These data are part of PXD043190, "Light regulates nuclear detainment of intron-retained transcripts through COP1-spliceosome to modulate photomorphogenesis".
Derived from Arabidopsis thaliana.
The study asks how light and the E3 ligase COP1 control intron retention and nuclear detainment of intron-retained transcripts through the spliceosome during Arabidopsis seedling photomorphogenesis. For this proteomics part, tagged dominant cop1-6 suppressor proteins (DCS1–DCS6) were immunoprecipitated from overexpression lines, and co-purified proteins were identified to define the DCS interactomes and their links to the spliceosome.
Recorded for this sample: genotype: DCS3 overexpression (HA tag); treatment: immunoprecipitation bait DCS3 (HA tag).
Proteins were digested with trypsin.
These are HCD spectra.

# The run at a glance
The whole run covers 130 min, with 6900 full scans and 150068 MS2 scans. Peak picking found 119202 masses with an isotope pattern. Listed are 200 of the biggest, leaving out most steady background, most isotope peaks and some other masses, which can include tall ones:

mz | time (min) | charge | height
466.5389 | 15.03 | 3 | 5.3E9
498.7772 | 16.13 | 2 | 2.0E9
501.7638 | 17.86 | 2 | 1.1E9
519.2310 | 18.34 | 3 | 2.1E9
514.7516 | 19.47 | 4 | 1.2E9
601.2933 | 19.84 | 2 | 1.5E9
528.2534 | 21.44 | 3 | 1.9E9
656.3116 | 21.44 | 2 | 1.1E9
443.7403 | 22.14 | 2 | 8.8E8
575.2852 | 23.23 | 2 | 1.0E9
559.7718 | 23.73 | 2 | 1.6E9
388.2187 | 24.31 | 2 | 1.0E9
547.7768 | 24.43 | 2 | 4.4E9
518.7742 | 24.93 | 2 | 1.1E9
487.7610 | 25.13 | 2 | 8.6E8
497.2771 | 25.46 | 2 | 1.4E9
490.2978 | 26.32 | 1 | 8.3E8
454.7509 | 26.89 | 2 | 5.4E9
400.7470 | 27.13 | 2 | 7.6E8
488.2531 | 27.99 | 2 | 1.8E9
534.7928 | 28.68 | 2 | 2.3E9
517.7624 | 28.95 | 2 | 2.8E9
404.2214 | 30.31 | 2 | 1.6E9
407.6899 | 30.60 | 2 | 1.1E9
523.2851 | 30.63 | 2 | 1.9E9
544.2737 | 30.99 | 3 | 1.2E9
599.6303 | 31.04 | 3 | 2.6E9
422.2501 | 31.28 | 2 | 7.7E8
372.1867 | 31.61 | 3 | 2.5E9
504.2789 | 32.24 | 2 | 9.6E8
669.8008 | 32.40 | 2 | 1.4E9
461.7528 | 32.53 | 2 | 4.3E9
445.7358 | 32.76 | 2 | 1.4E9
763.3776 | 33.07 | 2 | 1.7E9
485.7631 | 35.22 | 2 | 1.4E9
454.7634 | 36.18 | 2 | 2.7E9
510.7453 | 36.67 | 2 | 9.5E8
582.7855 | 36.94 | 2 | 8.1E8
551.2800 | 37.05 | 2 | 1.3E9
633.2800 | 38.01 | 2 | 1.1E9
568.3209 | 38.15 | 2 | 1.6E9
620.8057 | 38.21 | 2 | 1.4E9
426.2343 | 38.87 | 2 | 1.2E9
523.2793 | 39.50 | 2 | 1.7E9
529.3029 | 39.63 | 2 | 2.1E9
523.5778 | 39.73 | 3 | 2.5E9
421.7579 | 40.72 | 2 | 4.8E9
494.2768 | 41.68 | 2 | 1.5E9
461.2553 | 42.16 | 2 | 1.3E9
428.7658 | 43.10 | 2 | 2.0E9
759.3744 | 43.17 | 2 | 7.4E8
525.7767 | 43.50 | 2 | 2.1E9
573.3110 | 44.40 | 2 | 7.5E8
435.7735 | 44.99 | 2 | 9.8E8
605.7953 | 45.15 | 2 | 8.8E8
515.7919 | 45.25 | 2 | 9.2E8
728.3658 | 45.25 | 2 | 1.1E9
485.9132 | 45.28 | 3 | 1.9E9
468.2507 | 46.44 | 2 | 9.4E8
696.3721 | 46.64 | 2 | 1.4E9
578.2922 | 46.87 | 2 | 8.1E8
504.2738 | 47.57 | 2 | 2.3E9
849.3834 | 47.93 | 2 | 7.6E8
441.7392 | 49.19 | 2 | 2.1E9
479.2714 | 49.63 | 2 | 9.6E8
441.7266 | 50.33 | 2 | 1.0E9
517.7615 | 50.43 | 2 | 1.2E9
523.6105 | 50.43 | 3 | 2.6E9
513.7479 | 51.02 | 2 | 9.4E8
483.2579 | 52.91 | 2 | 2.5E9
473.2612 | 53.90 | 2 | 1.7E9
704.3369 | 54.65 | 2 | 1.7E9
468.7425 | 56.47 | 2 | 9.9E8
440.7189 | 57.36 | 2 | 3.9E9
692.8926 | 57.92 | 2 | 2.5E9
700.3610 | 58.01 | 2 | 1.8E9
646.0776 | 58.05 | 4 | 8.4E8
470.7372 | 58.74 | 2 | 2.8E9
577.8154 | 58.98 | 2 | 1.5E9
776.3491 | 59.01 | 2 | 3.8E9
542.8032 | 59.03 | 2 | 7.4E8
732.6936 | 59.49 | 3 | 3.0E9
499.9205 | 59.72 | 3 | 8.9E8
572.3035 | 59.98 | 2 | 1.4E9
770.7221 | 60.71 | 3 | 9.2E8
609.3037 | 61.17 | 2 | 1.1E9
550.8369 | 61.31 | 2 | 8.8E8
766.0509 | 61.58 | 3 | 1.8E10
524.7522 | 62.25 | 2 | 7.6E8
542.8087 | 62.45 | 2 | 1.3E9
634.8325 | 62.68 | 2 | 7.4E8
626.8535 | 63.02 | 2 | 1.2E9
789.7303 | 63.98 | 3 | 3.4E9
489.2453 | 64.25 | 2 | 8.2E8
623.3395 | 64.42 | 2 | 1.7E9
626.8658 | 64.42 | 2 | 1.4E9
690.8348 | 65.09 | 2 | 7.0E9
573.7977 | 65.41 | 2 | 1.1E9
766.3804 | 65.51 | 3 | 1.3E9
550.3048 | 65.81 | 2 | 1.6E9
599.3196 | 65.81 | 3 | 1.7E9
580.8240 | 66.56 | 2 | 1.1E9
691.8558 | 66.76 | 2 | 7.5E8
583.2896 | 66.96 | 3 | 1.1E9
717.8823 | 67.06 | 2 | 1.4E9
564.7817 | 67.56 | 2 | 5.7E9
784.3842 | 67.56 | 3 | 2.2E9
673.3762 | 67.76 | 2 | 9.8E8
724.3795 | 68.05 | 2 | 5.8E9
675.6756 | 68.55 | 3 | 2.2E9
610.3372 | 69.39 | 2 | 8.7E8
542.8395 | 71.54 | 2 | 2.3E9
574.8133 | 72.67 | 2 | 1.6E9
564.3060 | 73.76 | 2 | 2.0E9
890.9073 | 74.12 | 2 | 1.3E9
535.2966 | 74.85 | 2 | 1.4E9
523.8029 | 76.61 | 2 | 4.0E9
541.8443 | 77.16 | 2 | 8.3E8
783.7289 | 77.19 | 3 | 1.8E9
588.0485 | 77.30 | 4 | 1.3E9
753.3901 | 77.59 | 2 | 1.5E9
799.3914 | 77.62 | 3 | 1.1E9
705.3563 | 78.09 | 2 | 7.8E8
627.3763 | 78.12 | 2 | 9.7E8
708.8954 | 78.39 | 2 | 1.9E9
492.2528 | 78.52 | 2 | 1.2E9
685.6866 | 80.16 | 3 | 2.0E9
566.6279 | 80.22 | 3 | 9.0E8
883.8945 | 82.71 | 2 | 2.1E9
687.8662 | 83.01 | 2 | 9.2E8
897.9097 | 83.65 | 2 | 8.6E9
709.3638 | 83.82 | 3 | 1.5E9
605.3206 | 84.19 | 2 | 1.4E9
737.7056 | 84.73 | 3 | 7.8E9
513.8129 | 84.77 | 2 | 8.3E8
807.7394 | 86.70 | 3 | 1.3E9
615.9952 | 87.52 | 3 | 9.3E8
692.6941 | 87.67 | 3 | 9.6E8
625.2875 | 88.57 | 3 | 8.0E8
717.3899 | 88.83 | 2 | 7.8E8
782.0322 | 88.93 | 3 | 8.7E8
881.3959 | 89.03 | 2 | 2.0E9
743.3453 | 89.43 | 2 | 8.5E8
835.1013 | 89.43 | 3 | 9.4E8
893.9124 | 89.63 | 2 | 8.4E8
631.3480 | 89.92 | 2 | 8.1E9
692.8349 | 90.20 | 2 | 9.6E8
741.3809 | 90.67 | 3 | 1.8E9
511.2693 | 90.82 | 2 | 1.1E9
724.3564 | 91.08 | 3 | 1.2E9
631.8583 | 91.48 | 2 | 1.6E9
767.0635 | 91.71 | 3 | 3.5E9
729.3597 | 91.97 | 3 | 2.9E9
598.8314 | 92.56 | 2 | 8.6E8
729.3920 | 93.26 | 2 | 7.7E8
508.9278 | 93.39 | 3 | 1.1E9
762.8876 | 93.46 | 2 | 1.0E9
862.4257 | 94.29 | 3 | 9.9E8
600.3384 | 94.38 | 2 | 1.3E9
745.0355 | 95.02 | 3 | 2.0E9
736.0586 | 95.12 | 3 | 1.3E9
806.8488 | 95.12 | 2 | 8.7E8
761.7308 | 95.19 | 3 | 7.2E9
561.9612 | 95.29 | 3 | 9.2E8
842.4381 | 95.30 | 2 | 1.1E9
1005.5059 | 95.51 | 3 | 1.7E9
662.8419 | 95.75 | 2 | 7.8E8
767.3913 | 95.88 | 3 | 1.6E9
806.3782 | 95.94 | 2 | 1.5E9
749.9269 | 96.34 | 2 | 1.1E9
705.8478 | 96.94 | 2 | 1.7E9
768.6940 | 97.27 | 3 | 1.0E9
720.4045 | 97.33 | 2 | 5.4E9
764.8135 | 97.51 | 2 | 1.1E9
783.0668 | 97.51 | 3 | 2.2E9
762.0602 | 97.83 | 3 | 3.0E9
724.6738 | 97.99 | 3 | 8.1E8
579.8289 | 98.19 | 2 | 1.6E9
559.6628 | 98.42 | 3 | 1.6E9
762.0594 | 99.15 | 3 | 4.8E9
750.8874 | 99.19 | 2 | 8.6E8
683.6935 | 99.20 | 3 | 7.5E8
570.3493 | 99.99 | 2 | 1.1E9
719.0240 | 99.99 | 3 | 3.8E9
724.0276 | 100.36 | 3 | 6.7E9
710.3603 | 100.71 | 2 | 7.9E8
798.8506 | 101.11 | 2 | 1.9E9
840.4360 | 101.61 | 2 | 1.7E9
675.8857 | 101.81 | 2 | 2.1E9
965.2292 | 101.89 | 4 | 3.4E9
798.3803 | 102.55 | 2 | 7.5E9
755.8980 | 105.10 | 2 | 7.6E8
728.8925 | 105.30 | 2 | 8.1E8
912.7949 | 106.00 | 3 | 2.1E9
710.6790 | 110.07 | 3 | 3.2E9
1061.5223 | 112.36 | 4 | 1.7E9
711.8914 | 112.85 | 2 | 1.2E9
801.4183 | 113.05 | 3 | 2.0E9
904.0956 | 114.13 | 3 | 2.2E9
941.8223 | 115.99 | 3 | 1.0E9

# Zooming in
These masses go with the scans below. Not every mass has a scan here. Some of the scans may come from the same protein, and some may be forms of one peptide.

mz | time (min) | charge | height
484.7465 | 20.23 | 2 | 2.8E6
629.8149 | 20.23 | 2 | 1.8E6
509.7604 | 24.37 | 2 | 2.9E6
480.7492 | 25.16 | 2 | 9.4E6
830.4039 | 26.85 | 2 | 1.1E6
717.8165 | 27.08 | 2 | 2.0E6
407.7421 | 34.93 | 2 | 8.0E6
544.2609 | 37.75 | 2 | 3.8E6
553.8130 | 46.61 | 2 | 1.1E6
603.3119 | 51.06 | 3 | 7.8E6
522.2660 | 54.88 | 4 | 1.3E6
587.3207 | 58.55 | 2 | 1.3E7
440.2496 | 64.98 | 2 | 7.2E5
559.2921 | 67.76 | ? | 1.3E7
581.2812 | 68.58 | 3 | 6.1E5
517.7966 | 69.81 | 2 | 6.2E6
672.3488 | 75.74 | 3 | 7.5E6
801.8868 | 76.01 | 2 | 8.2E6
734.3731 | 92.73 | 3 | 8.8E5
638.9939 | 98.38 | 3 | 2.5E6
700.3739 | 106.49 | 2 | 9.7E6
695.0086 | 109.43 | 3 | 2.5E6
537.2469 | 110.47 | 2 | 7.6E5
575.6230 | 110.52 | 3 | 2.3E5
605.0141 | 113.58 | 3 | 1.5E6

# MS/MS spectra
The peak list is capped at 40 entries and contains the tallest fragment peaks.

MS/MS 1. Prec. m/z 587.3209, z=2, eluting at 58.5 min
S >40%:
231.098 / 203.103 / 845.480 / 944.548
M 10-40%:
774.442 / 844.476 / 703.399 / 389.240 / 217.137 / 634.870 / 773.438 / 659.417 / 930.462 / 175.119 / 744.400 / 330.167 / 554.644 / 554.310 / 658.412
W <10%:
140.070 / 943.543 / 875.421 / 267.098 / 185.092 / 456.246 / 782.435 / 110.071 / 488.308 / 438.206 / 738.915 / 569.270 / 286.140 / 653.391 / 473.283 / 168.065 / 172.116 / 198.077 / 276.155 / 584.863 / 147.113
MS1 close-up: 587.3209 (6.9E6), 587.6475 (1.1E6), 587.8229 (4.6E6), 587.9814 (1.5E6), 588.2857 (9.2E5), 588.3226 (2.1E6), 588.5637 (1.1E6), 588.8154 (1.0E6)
Annotation: {"147.113": "y1", "203.103": "a2", "231.098": "b2", "276.155": "y2", "286.140": "internal VAD", "330.167": "b3", "389.240": "y3", "488.308": "y4", "658.412": "y6", "773.438": "y7", "844.476": "y8", "943.543": "y9"}
Peptide candidates:
1. TEVADGLVLEK (0.99)
From: Delta-1-pyrroline-5-carboxylate synthase A (P5CSA, P54887)

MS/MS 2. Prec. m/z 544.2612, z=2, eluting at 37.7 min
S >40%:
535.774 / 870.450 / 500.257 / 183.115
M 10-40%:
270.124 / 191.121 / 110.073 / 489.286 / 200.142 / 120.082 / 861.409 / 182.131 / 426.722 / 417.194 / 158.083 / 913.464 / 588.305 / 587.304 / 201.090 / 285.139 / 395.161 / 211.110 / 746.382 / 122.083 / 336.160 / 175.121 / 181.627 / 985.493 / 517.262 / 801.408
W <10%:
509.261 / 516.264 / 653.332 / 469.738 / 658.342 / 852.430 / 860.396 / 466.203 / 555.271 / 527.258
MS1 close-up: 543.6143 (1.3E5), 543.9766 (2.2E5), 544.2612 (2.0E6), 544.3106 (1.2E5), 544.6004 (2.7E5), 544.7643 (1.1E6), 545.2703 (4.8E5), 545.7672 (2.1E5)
Annotation: {"110.073": "H immonium", "120.082": "F immonium", "200.142": "a2", "211.110": "b2-NH3", "270.124": "y2", "417.194": "y3", "516.264": "y4", "587.304": "y5", "653.332": "b7-H2O", "658.342": "y6", "860.396": "y8"}
Peptide candidates:
1. QVDSAAVFHN (0.99)
From: Delta-1-pyrroline-5-carboxylate synthase A (P5CSA, P54887) (or a close relative)

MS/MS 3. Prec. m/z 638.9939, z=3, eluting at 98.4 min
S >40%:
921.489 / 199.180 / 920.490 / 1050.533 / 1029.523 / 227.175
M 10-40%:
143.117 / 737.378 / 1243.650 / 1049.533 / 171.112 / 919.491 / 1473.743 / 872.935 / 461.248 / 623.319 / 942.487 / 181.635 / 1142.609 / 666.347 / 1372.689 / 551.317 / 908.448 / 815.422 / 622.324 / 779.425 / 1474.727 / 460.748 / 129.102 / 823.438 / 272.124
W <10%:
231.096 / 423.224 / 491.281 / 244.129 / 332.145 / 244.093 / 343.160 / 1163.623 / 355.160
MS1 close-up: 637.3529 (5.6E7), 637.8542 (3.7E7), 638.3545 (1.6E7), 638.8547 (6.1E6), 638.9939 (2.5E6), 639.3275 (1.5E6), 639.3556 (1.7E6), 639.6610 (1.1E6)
Annotation: {"129.102": "y1-H2O", "143.117": "a2", "171.112": "b2", "231.096": "internal TE", "244.093": "internal ADG", "244.129": "internal DK", "272.124": "internal DGV", "332.145": "internal TET", "343.160": "b4", "423.224": "y3", "551.317": "y4", "622.324": "y10 2+", "666.347": "y5", "737.378": "y12 2+", "779.425": "y6", "815.422": "y14 2+", "872.935": "y15 2+", "908.448": "y16 2+", "942.487": "y7", "1029.523": "y8", "1142.609": "y9", "1243.650": "y10", "1372.689": "y11", "1473.743": "y12", "1474.727": "b14-H2O"}
Peptide candidates:
1. VADGVTETISYLDKFEK (0.99)
From: Plasma membrane fusion protein (At5g42765, F4K329)

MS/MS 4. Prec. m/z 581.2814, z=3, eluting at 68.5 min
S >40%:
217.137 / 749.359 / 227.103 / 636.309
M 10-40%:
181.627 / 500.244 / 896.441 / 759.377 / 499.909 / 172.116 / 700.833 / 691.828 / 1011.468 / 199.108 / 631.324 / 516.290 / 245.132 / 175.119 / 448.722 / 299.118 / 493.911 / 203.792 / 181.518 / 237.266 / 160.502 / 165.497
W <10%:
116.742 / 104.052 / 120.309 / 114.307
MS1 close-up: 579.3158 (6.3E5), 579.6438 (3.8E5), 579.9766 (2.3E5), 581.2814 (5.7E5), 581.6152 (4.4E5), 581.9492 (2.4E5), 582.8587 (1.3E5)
Annotation: {"104.052": "M immonium", "175.119": "y1", "199.108": "internal PE-CO", "217.137": "a2", "227.103": "internal PE", "245.132": "b2", "448.722": "y7 2+", "499.909": "y12 3+", "500.244": "y12 3+ iso1", "516.290": "y4", "636.309": "y10 2+", "691.828": "y11-H2O 2+", "700.833": "y11 2+", "749.359": "y12 2+", "759.377": "y6", "896.441": "y7", "1011.468": "y8"}
Peptide candidates:
1. MLPELFDHQDQNVR (0.99)
From: Protein MOR1 (MOR1, Q94FN2)

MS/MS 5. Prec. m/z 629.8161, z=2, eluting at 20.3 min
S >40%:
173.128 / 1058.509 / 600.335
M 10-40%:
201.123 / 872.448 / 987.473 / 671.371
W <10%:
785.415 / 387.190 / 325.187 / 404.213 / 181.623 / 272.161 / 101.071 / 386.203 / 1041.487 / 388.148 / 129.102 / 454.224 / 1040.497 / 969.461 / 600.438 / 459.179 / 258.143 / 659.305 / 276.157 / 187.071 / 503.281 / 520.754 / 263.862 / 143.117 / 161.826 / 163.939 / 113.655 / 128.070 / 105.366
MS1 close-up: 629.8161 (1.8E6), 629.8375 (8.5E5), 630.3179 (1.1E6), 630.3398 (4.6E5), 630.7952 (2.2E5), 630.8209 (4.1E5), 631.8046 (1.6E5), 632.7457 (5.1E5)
Annotation: {"101.071": "Q immonium", "129.102": "y1-H2O", "173.128": "a2", "187.071": "internal AD", "201.123": "b2", "258.143": "y2-H2O", "272.161": "b3", "276.157": "y2", "325.187": "internal PVQ", "386.203": "y3-H2O", "387.190": "b4", "388.148": "internal ADSN", "404.213": "y3", "503.281": "y4", "520.754": "y10-H2O 2+", "600.335": "y5", "659.305": "b7", "671.371": "y6", "785.415": "y7", "872.448": "y8", "969.461": "y9-H2O", "987.473": "y9", "1040.497": "y10-H2O", "1041.487": "y10-NH3", "1058.509": "y10"}
Peptide candidates:
1. TVADSNAPVQEK (0.99)
From: Protein MOR1 (MOR1, Q94FN2)

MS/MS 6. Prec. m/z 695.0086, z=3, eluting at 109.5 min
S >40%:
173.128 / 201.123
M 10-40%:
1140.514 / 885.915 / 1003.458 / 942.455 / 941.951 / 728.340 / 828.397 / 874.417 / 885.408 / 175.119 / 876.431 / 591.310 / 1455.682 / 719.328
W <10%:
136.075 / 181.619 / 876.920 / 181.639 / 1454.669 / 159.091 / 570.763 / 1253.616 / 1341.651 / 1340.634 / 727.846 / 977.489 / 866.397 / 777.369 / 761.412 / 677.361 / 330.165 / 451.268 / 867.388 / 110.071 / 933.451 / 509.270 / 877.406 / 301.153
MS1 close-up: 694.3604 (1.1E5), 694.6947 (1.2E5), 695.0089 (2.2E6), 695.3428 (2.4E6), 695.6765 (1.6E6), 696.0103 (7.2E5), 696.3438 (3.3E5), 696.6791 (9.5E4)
Annotation: {"110.071": "H immonium", "136.075": "Y immonium", "173.128": "a2", "175.119": "y1", "201.123": "b2", "301.153": "internal VNS", "330.165": "internal LDT", "451.268": "y3", "570.763": "y8 2+", "719.328": "y11-NH3 2+", "727.846": "y11 2+", "728.340": "y5-NH3", "777.369": "y12 2+", "874.417": "y6", "885.408": "y14 2+", "933.451": "y15-NH3 2+", "941.951": "y15 2+", "942.455": "y15 2+ iso1", "1003.458": "y7", "1140.514": "y8", "1253.616": "y9", "1340.634": "y10", "1454.669": "y11", "1455.682": "y11 iso1"}
Peptide candidates:
1. SLLDTVNSIHEEMYYLR (0.99)
From: Transmembrane emp24 domain-containing protein p24delta10 (At1g69460, Q8VY92)

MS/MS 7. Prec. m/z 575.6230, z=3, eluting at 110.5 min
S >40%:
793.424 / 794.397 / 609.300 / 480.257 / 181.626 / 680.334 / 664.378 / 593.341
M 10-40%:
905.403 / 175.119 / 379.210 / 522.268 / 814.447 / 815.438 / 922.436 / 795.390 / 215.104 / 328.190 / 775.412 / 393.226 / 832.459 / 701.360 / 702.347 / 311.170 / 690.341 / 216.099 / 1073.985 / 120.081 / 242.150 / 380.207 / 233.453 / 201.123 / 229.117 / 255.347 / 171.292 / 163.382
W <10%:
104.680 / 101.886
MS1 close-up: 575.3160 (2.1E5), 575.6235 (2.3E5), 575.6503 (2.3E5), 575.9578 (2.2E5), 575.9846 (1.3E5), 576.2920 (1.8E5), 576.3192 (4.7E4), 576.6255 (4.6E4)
Annotation: {"120.081": "F immonium", "175.119": "y1", "215.104": "b2", "328.190": "b3", "393.226": "y3", "522.268": "y4", "609.300": "y5", "680.334": "y6", "690.341": "b6", "905.403": "y8-NH3", "922.436": "y8"}
Peptide candidates:
1. VDIFSQLQNASEAFR (0.99)
From: Protein MOR1 (MOR1, Q94FN2)

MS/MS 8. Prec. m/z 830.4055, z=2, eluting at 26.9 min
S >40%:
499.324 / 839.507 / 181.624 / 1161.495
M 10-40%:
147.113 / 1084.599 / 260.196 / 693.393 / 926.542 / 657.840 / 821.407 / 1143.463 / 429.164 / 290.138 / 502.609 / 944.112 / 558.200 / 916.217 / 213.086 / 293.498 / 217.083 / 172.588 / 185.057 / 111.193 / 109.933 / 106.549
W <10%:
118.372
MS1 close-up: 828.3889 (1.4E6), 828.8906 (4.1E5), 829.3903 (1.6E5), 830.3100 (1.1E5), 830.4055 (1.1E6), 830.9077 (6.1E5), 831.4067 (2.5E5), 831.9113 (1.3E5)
Annotation: {"147.113": "y1", "213.086": "internal DP", "217.083": "b2", "260.196": "y2", "429.164": "b4-H2O", "499.324": "y5", "558.200": "b5-H2O", "657.840": "y13 2+", "821.407": "precursor-H2O 2+", "839.507": "y8", "926.542": "y9", "1084.599": "y11", "1143.463": "b11-H2O", "1161.495": "b11"}
Peptide candidates:
1. ESETESASPKDPAALK (0.99)
From: MICOS complex subunit MIC60, mitochondrial (MIC60, Q9ASV5)

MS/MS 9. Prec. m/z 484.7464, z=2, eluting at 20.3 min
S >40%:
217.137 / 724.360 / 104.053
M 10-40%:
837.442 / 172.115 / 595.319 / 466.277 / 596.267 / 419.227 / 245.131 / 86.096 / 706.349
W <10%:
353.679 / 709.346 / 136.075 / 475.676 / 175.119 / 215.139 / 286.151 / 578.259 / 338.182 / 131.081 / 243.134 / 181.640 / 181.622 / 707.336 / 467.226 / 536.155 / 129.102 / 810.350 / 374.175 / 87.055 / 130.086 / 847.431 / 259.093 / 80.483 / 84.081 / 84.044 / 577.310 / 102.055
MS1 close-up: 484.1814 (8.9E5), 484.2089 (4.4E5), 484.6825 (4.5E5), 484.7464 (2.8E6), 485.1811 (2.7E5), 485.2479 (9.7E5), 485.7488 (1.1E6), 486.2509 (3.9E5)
Annotation: {"84.044": "E-H2O immonium", "84.081": "K-NH3 immonium", "86.096": "L/I immonium", "102.055": "E immonium", "104.053": "M immonium", "136.075": "Y immonium", "175.119": "y1", "215.139": "internal LE-CO", "217.137": "a2", "243.134": "internal LE", "245.131": "b2", "259.093": "internal EE", "353.679": "y5-H2O 2+", "374.175": "b3", "419.227": "y6 2+", "466.277": "y3", "577.310": "y4-H2O", "595.319": "y4", "706.349": "y5-H2O", "707.336": "y5-NH3", "724.360": "y5", "837.442": "y6"}
Peptide candidates:
1. MLEEYKR (0.98)
From: Signal recognition particle subunit SRP54 3 (SRP-54C, P49967) (or a close relative)

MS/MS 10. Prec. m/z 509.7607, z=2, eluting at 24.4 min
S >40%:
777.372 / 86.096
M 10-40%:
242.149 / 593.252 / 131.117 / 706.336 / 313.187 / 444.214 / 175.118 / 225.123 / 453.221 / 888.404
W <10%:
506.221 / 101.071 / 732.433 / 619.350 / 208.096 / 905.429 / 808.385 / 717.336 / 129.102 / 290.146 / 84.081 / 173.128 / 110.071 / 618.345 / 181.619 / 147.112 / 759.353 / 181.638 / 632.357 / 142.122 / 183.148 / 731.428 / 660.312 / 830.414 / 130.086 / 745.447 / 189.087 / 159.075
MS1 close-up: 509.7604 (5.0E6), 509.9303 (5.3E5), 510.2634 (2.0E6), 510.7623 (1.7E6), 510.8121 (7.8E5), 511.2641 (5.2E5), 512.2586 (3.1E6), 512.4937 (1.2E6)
Annotation: {"86.096": "L/I immonium", "101.071": "Q immonium", "175.118": "y1", "225.123": "b2-NH3", "242.149": "b2", "290.146": "y2", "313.187": "b3", "444.214": "y8-H2O 2+", "453.221": "y8 2+", "506.221": "y4", "593.252": "y5", "706.336": "y6", "777.372": "y7", "888.404": "y8-NH3", "905.429": "y8"}
Peptide candidates:
1. LQALSSEDR (0.99)
From: Delta-1-pyrroline-5-carboxylate synthase A (P5CSA, P54887) (or a close relative)

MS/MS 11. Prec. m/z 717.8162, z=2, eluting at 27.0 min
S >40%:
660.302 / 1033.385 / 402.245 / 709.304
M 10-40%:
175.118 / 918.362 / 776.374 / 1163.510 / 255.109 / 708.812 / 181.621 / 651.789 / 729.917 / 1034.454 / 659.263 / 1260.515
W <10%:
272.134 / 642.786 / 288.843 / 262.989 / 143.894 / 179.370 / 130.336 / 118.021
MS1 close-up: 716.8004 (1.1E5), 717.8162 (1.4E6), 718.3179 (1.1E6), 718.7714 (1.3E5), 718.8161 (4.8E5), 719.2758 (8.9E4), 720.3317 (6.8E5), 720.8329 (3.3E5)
Annotation: {"175.118": "y1", "255.109": "b2-NH3", "272.134": "b2", "402.245": "y3", "651.789": "y10-NH3 2+", "659.263": "b5", "660.302": "y10 2+", "708.812": "precursor-H2O 2+", "709.304": "precursor-NH3 2+", "776.374": "y6", "918.362": "b7", "1033.385": "b8", "1034.454": "y8", "1163.510": "y9", "1260.515": "b10"}
Peptide candidates:
1. DREEEMQDLNR (0.99)
From: Transmembrane emp24 domain-containing protein p24delta10 (At1g69460, Q8VY92)

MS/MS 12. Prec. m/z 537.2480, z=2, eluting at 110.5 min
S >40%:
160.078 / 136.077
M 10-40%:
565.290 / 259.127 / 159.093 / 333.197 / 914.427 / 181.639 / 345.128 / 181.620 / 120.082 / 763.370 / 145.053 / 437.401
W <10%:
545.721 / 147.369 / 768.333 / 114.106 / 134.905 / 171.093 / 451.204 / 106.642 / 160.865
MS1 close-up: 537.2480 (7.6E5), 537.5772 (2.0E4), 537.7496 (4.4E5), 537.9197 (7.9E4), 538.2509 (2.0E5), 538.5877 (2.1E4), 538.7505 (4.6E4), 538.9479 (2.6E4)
Annotation: no ion series assigned
Peptide candidates: no confident match

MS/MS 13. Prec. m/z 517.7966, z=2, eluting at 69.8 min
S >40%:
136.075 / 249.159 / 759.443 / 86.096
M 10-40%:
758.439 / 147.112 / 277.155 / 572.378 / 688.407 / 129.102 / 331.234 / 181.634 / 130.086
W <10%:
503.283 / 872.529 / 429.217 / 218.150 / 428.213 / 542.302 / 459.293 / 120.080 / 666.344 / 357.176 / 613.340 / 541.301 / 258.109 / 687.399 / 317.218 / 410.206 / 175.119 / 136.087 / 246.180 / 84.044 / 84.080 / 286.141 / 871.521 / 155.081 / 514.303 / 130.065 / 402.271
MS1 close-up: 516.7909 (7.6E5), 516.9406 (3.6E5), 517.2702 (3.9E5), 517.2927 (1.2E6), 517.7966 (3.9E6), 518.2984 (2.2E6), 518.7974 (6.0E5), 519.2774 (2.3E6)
Annotation: {"84.080": "K-NH3 immonium", "86.096": "L/I immonium", "129.102": "y1-H2O", "130.086": "y1-NH3", "136.075": "Y immonium", "147.112": "y1", "218.150": "y2", "249.159": "a2", "277.155": "b2", "286.141": "internal DLG", "331.234": "y3", "357.176": "internal ADLG", "402.271": "y4", "459.293": "y5", "572.378": "y6", "687.399": "y7", "758.439": "y8", "871.521": "y9"}
Peptide candidates:
1. YIADLGALAK (0.99)
From: NADH-ubiquinone oxidoreductase chain 2 (ND2, O05000)

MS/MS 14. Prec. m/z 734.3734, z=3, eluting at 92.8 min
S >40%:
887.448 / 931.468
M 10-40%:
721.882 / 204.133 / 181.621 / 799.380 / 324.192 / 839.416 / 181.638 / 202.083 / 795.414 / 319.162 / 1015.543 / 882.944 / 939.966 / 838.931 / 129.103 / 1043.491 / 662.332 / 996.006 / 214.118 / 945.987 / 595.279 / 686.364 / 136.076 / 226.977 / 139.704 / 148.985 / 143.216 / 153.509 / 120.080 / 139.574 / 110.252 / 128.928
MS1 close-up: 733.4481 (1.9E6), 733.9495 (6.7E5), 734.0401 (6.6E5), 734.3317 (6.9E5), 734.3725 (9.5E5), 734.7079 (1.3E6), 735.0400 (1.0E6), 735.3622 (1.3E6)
Annotation: {"120.080": "F immonium", "129.103": "y1-H2O", "202.083": "internal NS", "204.133": "y2", "214.118": "internal VN", "319.162": "y3", "324.192": "b3", "595.279": "b6-NH3", "662.332": "y6", "686.364": "y12 2+", "721.882": "y13 2+", "795.414": "y14 2+", "838.931": "y15 2+", "887.448": "y8", "1015.543": "y9"}
Peptide candidates:
1. [-17.0265]-QLVNSSFADLQKPQTELDGK (0.99)
From: Delta-1-pyrroline-5-carboxylate synthase A (P5CSA, P54887)

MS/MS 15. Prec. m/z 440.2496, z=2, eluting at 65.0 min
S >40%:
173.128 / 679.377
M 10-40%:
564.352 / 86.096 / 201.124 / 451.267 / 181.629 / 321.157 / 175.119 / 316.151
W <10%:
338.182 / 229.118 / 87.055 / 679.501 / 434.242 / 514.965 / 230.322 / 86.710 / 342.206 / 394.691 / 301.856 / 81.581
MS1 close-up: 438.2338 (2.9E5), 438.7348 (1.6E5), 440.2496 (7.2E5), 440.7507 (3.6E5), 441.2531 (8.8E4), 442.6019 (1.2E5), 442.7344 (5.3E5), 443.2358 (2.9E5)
Annotation: {"86.096": "L/I immonium", "173.128": "a2", "175.119": "y1", "201.124": "b2", "229.118": "internal LD", "316.151": "b3", "321.157": "y2-NH3", "338.182": "y2", "342.206": "internal LDL", "434.242": "y3-NH3", "451.267": "y3", "564.352": "y4", "679.377": "y5"}
Peptide candidates:
1. SLDLLYR (0.95)
From: hypothetical protein (AT9943_LOCUS9759, A0A7G2EHE6)

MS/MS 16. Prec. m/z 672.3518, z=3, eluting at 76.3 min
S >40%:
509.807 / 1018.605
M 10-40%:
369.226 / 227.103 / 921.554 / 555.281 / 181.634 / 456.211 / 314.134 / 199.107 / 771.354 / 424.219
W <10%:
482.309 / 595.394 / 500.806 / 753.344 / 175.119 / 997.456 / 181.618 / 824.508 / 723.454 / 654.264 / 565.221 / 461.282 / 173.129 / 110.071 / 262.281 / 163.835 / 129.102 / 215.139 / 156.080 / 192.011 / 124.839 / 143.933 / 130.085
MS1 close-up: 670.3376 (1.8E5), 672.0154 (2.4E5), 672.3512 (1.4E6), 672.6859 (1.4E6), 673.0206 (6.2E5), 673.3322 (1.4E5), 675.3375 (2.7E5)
Annotation: {"175.119": "y1", "199.107": "a2", "227.103": "b2", "314.134": "b3", "369.226": "y3", "424.219": "internal PPTQ", "456.211": "b5", "461.282": "y8 2+", "482.309": "y4", "500.806": "y9-H2O 2+", "509.807": "y9 2+", "555.281": "b6", "595.394": "y5", "723.454": "y6", "753.344": "b8-H2O", "771.354": "b8", "824.508": "y7", "921.554": "y8", "997.456": "b10", "1018.605": "y9"}
Peptide candidates:
1. PESAAVSEPEPPTQILPPR (0.99)
From: NADH dehydrogenase [ubiquinone] iron-sulfur protein 1, mitochondrial (EMB1467, Q9FGI6)

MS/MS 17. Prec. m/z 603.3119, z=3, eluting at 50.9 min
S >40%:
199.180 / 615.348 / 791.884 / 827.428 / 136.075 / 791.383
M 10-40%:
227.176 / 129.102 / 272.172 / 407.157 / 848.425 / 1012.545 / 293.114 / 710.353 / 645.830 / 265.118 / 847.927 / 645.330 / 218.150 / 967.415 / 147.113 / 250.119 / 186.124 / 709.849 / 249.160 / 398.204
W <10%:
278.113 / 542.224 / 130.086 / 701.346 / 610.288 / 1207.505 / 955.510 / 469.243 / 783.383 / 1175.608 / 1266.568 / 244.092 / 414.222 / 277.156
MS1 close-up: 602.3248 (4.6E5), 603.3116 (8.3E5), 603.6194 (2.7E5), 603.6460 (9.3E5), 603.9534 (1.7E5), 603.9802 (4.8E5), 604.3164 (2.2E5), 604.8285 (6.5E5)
Annotation: {"129.102": "y1-H2O", "130.086": "y1-NH3", "136.075": "Y immonium", "147.113": "y1", "186.124": "internal GK", "199.180": "a2", "218.150": "y2", "227.176": "b2", "244.092": "internal EN", "249.160": "internal LY-CO", "250.119": "internal NY-CO", "265.118": "internal YE-CO", "277.156": "internal LY", "278.113": "internal NY", "293.114": "internal YE", "398.204": "internal GKPD", "407.157": "internal YEN", "414.222": "y8 2+", "469.243": "internal PSNVA", "610.288": "internal PDPSNV", "615.348": "y6", "645.330": "y12 2+", "645.830": "b11 2+", "701.346": "y13-NH3 2+", "709.849": "y13 2+", "710.353": "y13 2+ iso1", "791.383": "y14 2+", "791.884": "y14 2+ iso1", "827.428": "y8", "847.927": "y15 2+", "848.425": "y15 2+ iso1", "1012.545": "y10", "1175.608": "y11"}
Peptide candidates:
1. ILYENYGKPDPSNVAK (0.99)
From: Farnesyl pyrophosphate synthase 1, mitochondrial (FPS1, Q09152)

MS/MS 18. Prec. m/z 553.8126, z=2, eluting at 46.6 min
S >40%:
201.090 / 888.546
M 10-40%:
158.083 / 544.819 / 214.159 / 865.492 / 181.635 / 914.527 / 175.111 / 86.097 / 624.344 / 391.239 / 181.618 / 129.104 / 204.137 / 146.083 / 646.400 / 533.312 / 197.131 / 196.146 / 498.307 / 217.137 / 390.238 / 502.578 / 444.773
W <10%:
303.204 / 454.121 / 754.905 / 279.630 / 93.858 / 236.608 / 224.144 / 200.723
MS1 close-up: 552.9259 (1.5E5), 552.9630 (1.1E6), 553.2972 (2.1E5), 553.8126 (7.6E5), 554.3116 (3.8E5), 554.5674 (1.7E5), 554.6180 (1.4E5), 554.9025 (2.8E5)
Annotation: {"86.097": "L/I immonium", "129.104": "y1-H2O", "204.137": "y2", "214.159": "a2", "224.144": "b2-H2O", "303.204": "y3", "390.238": "y4", "544.819": "precursor-H2O 2+", "624.344": "y6", "865.492": "y8"}
Peptide candidates:
1. QIIQAYSVGK (0.90)
From: Protein MOR1 (MOR1, Q94FN2)

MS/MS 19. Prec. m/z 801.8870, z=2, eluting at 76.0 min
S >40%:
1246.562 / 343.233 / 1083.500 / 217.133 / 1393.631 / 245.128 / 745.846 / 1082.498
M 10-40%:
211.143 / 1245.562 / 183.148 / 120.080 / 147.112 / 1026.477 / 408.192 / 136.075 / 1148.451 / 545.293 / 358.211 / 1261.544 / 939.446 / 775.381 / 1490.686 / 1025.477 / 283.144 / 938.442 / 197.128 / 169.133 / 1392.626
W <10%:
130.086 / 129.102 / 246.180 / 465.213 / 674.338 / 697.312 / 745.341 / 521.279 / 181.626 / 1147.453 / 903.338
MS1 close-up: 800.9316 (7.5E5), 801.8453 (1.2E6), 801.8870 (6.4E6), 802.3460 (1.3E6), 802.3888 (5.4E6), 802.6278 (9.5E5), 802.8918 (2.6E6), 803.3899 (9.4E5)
Annotation: {"120.080": "F immonium", "129.102": "y1-H2O", "130.086": "y1-NH3", "136.075": "Y immonium", "147.112": "y1", "183.148": "a2", "211.143": "b2", "246.180": "y2", "343.233": "y3", "358.211": "b3", "408.192": "internal PFY", "465.213": "internal PFYG", "521.279": "b4", "545.293": "y5", "674.338": "y6", "745.341": "y13 2+", "775.381": "y7", "938.442": "y8", "1025.477": "y9", "1082.498": "y10", "1245.562": "y11", "1392.626": "y12"}
Peptide candidates:
1. IPFYGSYTESDPVK (0.99)
From: Signal recognition particle subunit SRP54 3 (SRP-54C, P49967) (or a close relative)

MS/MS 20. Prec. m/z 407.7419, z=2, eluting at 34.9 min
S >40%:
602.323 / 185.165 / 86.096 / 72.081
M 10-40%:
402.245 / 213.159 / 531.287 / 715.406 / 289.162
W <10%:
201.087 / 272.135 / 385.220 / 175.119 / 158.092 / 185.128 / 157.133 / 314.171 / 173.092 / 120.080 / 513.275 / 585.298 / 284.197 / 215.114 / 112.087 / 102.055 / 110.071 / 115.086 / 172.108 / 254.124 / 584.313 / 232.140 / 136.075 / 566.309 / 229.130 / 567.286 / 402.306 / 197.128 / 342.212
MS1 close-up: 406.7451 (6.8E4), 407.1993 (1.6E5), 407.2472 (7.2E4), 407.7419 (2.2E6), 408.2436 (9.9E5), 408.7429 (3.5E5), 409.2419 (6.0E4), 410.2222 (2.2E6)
Annotation: {"72.081": "V immonium", "86.096": "L/I immonium", "102.055": "E immonium", "112.087": "R-NH3 immonium", "157.133": "internal LA-CO", "158.092": "y1-NH3", "173.092": "internal AE-CO", "175.119": "y1", "185.128": "internal LA", "185.165": "a2", "201.087": "internal AE", "213.159": "b2", "215.114": "y2-NH3", "232.140": "y2", "272.135": "y3-NH3", "284.197": "b3", "289.162": "y3", "314.171": "internal LAE", "385.220": "y4-NH3", "402.245": "y4", "513.275": "y5-H2O", "531.287": "y5", "584.313": "y6-H2O", "585.298": "y6-NH3", "602.323": "y6", "715.406": "y7"}
Peptide candidates:
1. VLAELGGR (0.99)
From: Signal recognition particle subunit SRP54 3 (SRP-54C, P49967) (or a close relative)

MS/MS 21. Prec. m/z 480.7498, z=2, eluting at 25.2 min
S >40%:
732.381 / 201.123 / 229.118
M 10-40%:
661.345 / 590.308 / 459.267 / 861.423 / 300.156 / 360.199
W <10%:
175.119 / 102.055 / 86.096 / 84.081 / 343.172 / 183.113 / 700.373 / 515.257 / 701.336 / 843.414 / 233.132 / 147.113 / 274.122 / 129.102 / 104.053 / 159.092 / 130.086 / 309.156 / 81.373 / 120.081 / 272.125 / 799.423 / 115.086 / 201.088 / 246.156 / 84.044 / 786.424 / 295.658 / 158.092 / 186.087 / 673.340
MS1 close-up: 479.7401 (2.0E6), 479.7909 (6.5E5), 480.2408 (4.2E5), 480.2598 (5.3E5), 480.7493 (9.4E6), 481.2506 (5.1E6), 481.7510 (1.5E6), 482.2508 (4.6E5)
Annotation: {"84.044": "E-H2O immonium", "102.055": "E immonium", "104.053": "M immonium", "158.092": "y1-NH3", "175.119": "y1", "186.087": "internal NA", "201.088": "internal EA", "201.123": "a2", "229.118": "b2", "246.156": "y2", "272.125": "internal EAA", "274.122": "internal AAM", "295.658": "y5 2+", "300.156": "b3", "343.172": "y3-NH3", "360.199": "y3", "459.267": "y4", "590.308": "y5", "661.345": "y6", "732.381": "y7", "843.414": "y8-H2O", "861.423": "y8"}
Peptide candidates:
1. VEAAMVNAR (0.99)
From: NADH dehydrogenase [ubiquinone] iron-sulfur protein 1, mitochondrial (EMB1467, Q9FGI6)

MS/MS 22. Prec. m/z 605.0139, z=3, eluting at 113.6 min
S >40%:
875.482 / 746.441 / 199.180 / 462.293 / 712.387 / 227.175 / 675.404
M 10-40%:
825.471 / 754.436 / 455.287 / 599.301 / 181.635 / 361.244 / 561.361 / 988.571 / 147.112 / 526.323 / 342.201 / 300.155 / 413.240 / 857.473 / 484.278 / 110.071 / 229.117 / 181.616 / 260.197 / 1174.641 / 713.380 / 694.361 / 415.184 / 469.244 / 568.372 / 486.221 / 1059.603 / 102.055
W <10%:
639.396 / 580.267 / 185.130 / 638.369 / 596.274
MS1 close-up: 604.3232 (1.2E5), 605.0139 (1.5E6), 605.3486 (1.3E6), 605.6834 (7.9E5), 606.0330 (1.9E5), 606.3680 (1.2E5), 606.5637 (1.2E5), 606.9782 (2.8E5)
Annotation: {"102.055": "E immonium", "147.112": "y1", "185.130": "internal IA", "199.180": "a2", "227.175": "b2", "229.117": "internal LD", "260.197": "y2", "300.155": "internal DIA", "342.201": "internal LLD", "361.244": "y3", "413.240": "internal LDIA", "415.184": "internal DIAD", "455.287": "b4", "462.293": "y4", "561.361": "y5", "568.372": "b5", "675.404": "y6", "746.441": "y7", "754.436": "b7", "825.471": "b8", "857.473": "y8-H2O", "875.482": "y8", "988.571": "y9", "1059.603": "y10", "1174.641": "y11"}
Peptide candidates:
1. ILLDIADALEANVTTIK (0.99)
From: Delta-1-pyrroline-5-carboxylate synthase A (P5CSA, P54887)

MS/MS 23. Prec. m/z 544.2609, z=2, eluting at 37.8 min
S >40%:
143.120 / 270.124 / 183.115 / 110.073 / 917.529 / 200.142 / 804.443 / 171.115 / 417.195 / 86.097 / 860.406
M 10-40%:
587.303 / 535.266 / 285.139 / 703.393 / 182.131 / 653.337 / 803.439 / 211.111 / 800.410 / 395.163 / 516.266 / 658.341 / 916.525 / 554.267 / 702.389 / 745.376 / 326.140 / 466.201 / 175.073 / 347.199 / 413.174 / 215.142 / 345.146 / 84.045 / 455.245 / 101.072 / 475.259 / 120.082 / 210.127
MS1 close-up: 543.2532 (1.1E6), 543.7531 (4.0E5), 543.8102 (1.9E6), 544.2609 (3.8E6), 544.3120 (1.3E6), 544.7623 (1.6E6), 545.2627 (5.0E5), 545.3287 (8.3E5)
Same precursor as scan 2 and at about the same time. The peaks in common include that scan's y2, y3, y4, y5, y6 and y8.
Annotation: {"84.045": "Q-NH3 immonium", "101.072": "a1", "110.073": "H immonium", "120.082": "F immonium", "143.120": "internal AV-CO", "171.115": "internal AV", "200.142": "a2", "210.127": "b2-H2O", "211.111": "b2-NH3", "270.124": "y2", "285.139": "internal FH", "326.140": "b3-NH3", "345.146": "internal DSAA", "413.174": "b4-NH3", "417.195": "y3", "455.245": "internal AVFH", "516.266": "y4", "535.266": "precursor-H2O 2+", "554.267": "b6-H2O", "587.303": "y5", "653.337": "b7-H2O", "658.341": "y6", "745.376": "y7", "800.410": "b8-H2O", "860.406": "y8"}
Peptide candidates:
1. QVDSAAVFHN (0.99)
From: Delta-1-pyrroline-5-carboxylate synthase A (P5CSA, P54887) (or a close relative)

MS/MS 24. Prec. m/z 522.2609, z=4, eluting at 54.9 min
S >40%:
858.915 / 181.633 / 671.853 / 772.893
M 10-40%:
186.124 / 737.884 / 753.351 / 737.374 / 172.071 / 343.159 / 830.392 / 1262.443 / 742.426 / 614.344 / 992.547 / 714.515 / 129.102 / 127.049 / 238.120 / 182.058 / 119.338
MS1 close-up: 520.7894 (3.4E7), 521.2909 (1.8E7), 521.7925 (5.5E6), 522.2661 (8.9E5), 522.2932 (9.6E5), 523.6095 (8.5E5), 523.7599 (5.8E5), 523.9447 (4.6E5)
Annotation: {"129.102": "a2", "172.071": "internal GN", "343.159": "internal VGDA", "614.344": "y11 2+", "671.853": "y12 2+", "737.374": "y13 2+", "742.426": "y7", "772.893": "y14 2+", "858.915": "y16 2+"}
Peptide candidates:
1. VGNVGDAMDIDKEVGRPGEK (0.90)
From: DExH-box ATP-dependent RNA helicase DExH2 (NIH, F4IDQ6)

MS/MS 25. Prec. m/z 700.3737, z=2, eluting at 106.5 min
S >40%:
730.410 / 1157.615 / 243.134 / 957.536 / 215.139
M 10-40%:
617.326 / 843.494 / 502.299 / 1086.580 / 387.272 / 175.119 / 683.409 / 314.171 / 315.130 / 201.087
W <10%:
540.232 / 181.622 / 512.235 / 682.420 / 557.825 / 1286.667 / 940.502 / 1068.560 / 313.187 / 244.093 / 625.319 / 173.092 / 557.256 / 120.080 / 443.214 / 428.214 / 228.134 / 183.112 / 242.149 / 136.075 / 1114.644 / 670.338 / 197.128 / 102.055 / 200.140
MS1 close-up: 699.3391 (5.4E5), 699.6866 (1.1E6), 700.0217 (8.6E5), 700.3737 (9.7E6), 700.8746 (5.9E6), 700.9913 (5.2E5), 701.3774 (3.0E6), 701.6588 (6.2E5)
Annotation: {"102.055": "E immonium", "173.092": "internal EA-CO", "175.119": "y1", "200.140": "internal NI-CO", "201.087": "internal EA", "215.139": "a2", "228.134": "internal NI", "243.134": "b2", "244.093": "internal EN", "314.171": "b3", "315.130": "internal AEN", "387.272": "y3", "428.214": "internal AENI", "443.214": "b4", "502.299": "y4", "540.232": "b5-NH3", "557.256": "b5", "617.326": "y5", "670.338": "b6", "730.410": "y6", "843.494": "y7", "940.502": "y8-NH3", "957.536": "y8", "1068.560": "y9-H2O", "1086.580": "y9", "1157.615": "y10", "1286.667": "y11"}
Peptide candidates:
1. LEAENILDDLVR (0.99)
From: Plasma membrane fusion protein (At5g42765, F4K329)

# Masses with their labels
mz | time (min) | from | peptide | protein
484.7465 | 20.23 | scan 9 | MLEEYKR | SRP-54C (or a close relative)
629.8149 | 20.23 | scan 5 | TVADSNAPVQEK | MOR1
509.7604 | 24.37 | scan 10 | LQALSSEDR | P5CSA (or a close relative)
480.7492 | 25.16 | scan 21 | VEAAMVNAR | EMB1467
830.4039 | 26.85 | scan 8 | ESETESASPKDPAALK | MIC60
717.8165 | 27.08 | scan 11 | DREEEMQDLNR | At1g69460
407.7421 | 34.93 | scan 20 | VLAELGGR | SRP-54C (or a close relative)
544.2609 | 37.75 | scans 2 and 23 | QVDSAAVFHN | P5CSA (or a close relative)
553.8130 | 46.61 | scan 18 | QIIQAYSVGK | MOR1
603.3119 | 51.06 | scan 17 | ILYENYGKPDPSNVAK | FPS1
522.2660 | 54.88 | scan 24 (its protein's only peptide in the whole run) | VGNVGDAMDIDKEVGRPGEK | NIH (rests on one peptide)
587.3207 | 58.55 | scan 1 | TEVADGLVLEK | P5CSA
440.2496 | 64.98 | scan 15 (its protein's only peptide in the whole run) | SLDLLYR | hypothetical protein (A0A7G2EHE6) (rests on one peptide)
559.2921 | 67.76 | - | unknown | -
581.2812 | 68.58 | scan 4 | MLPELFDHQDQNVR | MOR1
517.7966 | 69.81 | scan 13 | YIADLGALAK | ND2
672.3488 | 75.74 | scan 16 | PESAAVSEPEPPTQILPPR | EMB1467
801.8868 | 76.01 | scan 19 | IPFYGSYTESDPVK | SRP-54C (or a close relative)
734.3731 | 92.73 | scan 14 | [-17.0265]-QLVNSSFADLQKPQTELDGK | P5CSA
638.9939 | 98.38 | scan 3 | VADGVTETISYLDKFEK | Plasma membrane fusion protein (F4K329)
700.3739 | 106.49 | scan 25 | LEAENILDDLVR | Plasma membrane fusion protein (F4K329)
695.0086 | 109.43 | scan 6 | SLLDTVNSIHEEMYYLR | At1g69460
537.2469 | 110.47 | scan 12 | unknown | -
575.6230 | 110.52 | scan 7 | VDIFSQLQNASEAFR | MOR1
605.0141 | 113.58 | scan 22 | ILLDIADALEANVTTIK | P5CSA

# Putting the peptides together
- Scans 1, 2, 10, 14, 22 and 23: 5 peptides of Delta-1-pyrroline-5-carboxylate synthase A (P5CSA, P54887). These scans cover residues 74-93, 309-317, 320-336, 390-400 and 642-651 of its 717 residues. 2 of the peptides could also come from a close relative.
- Scans 3 and 25: 2 peptides of Plasma membrane fusion protein (At5g42765, F4K329). These scans cover residues 171-182 and 205-221 of its 229 residues.
- Scans 4, 5, 7 and 18: 4 peptides of Protein MOR1 (MOR1, Q94FN2). These scans cover residues 61-72, 173-186, 1283-1292 and 1809-1823 of its 1978 residues.
- Scans 6 and 11: 2 peptides of Transmembrane emp24 domain-containing protein p24delta10 (At1g69460, Q8VY92). These scans cover residues 149-176 of its 214 residues.
- Scans 9, 19 and 20: 3 peptides of Signal recognition particle subunit SRP54 3 (SRP-54C, P49967). These scans cover residues 2-9, 157-170 and 418-424 of its 495 residues. Each could also come from a close relative.
- Scans 16 and 21: 2 peptides of NADH dehydrogenase [ubiquinone] iron-sulfur protein 1, mitochondrial (EMB1467, Q9FGI6). These scans cover residues 39-57 and 449-457 of its 748 residues.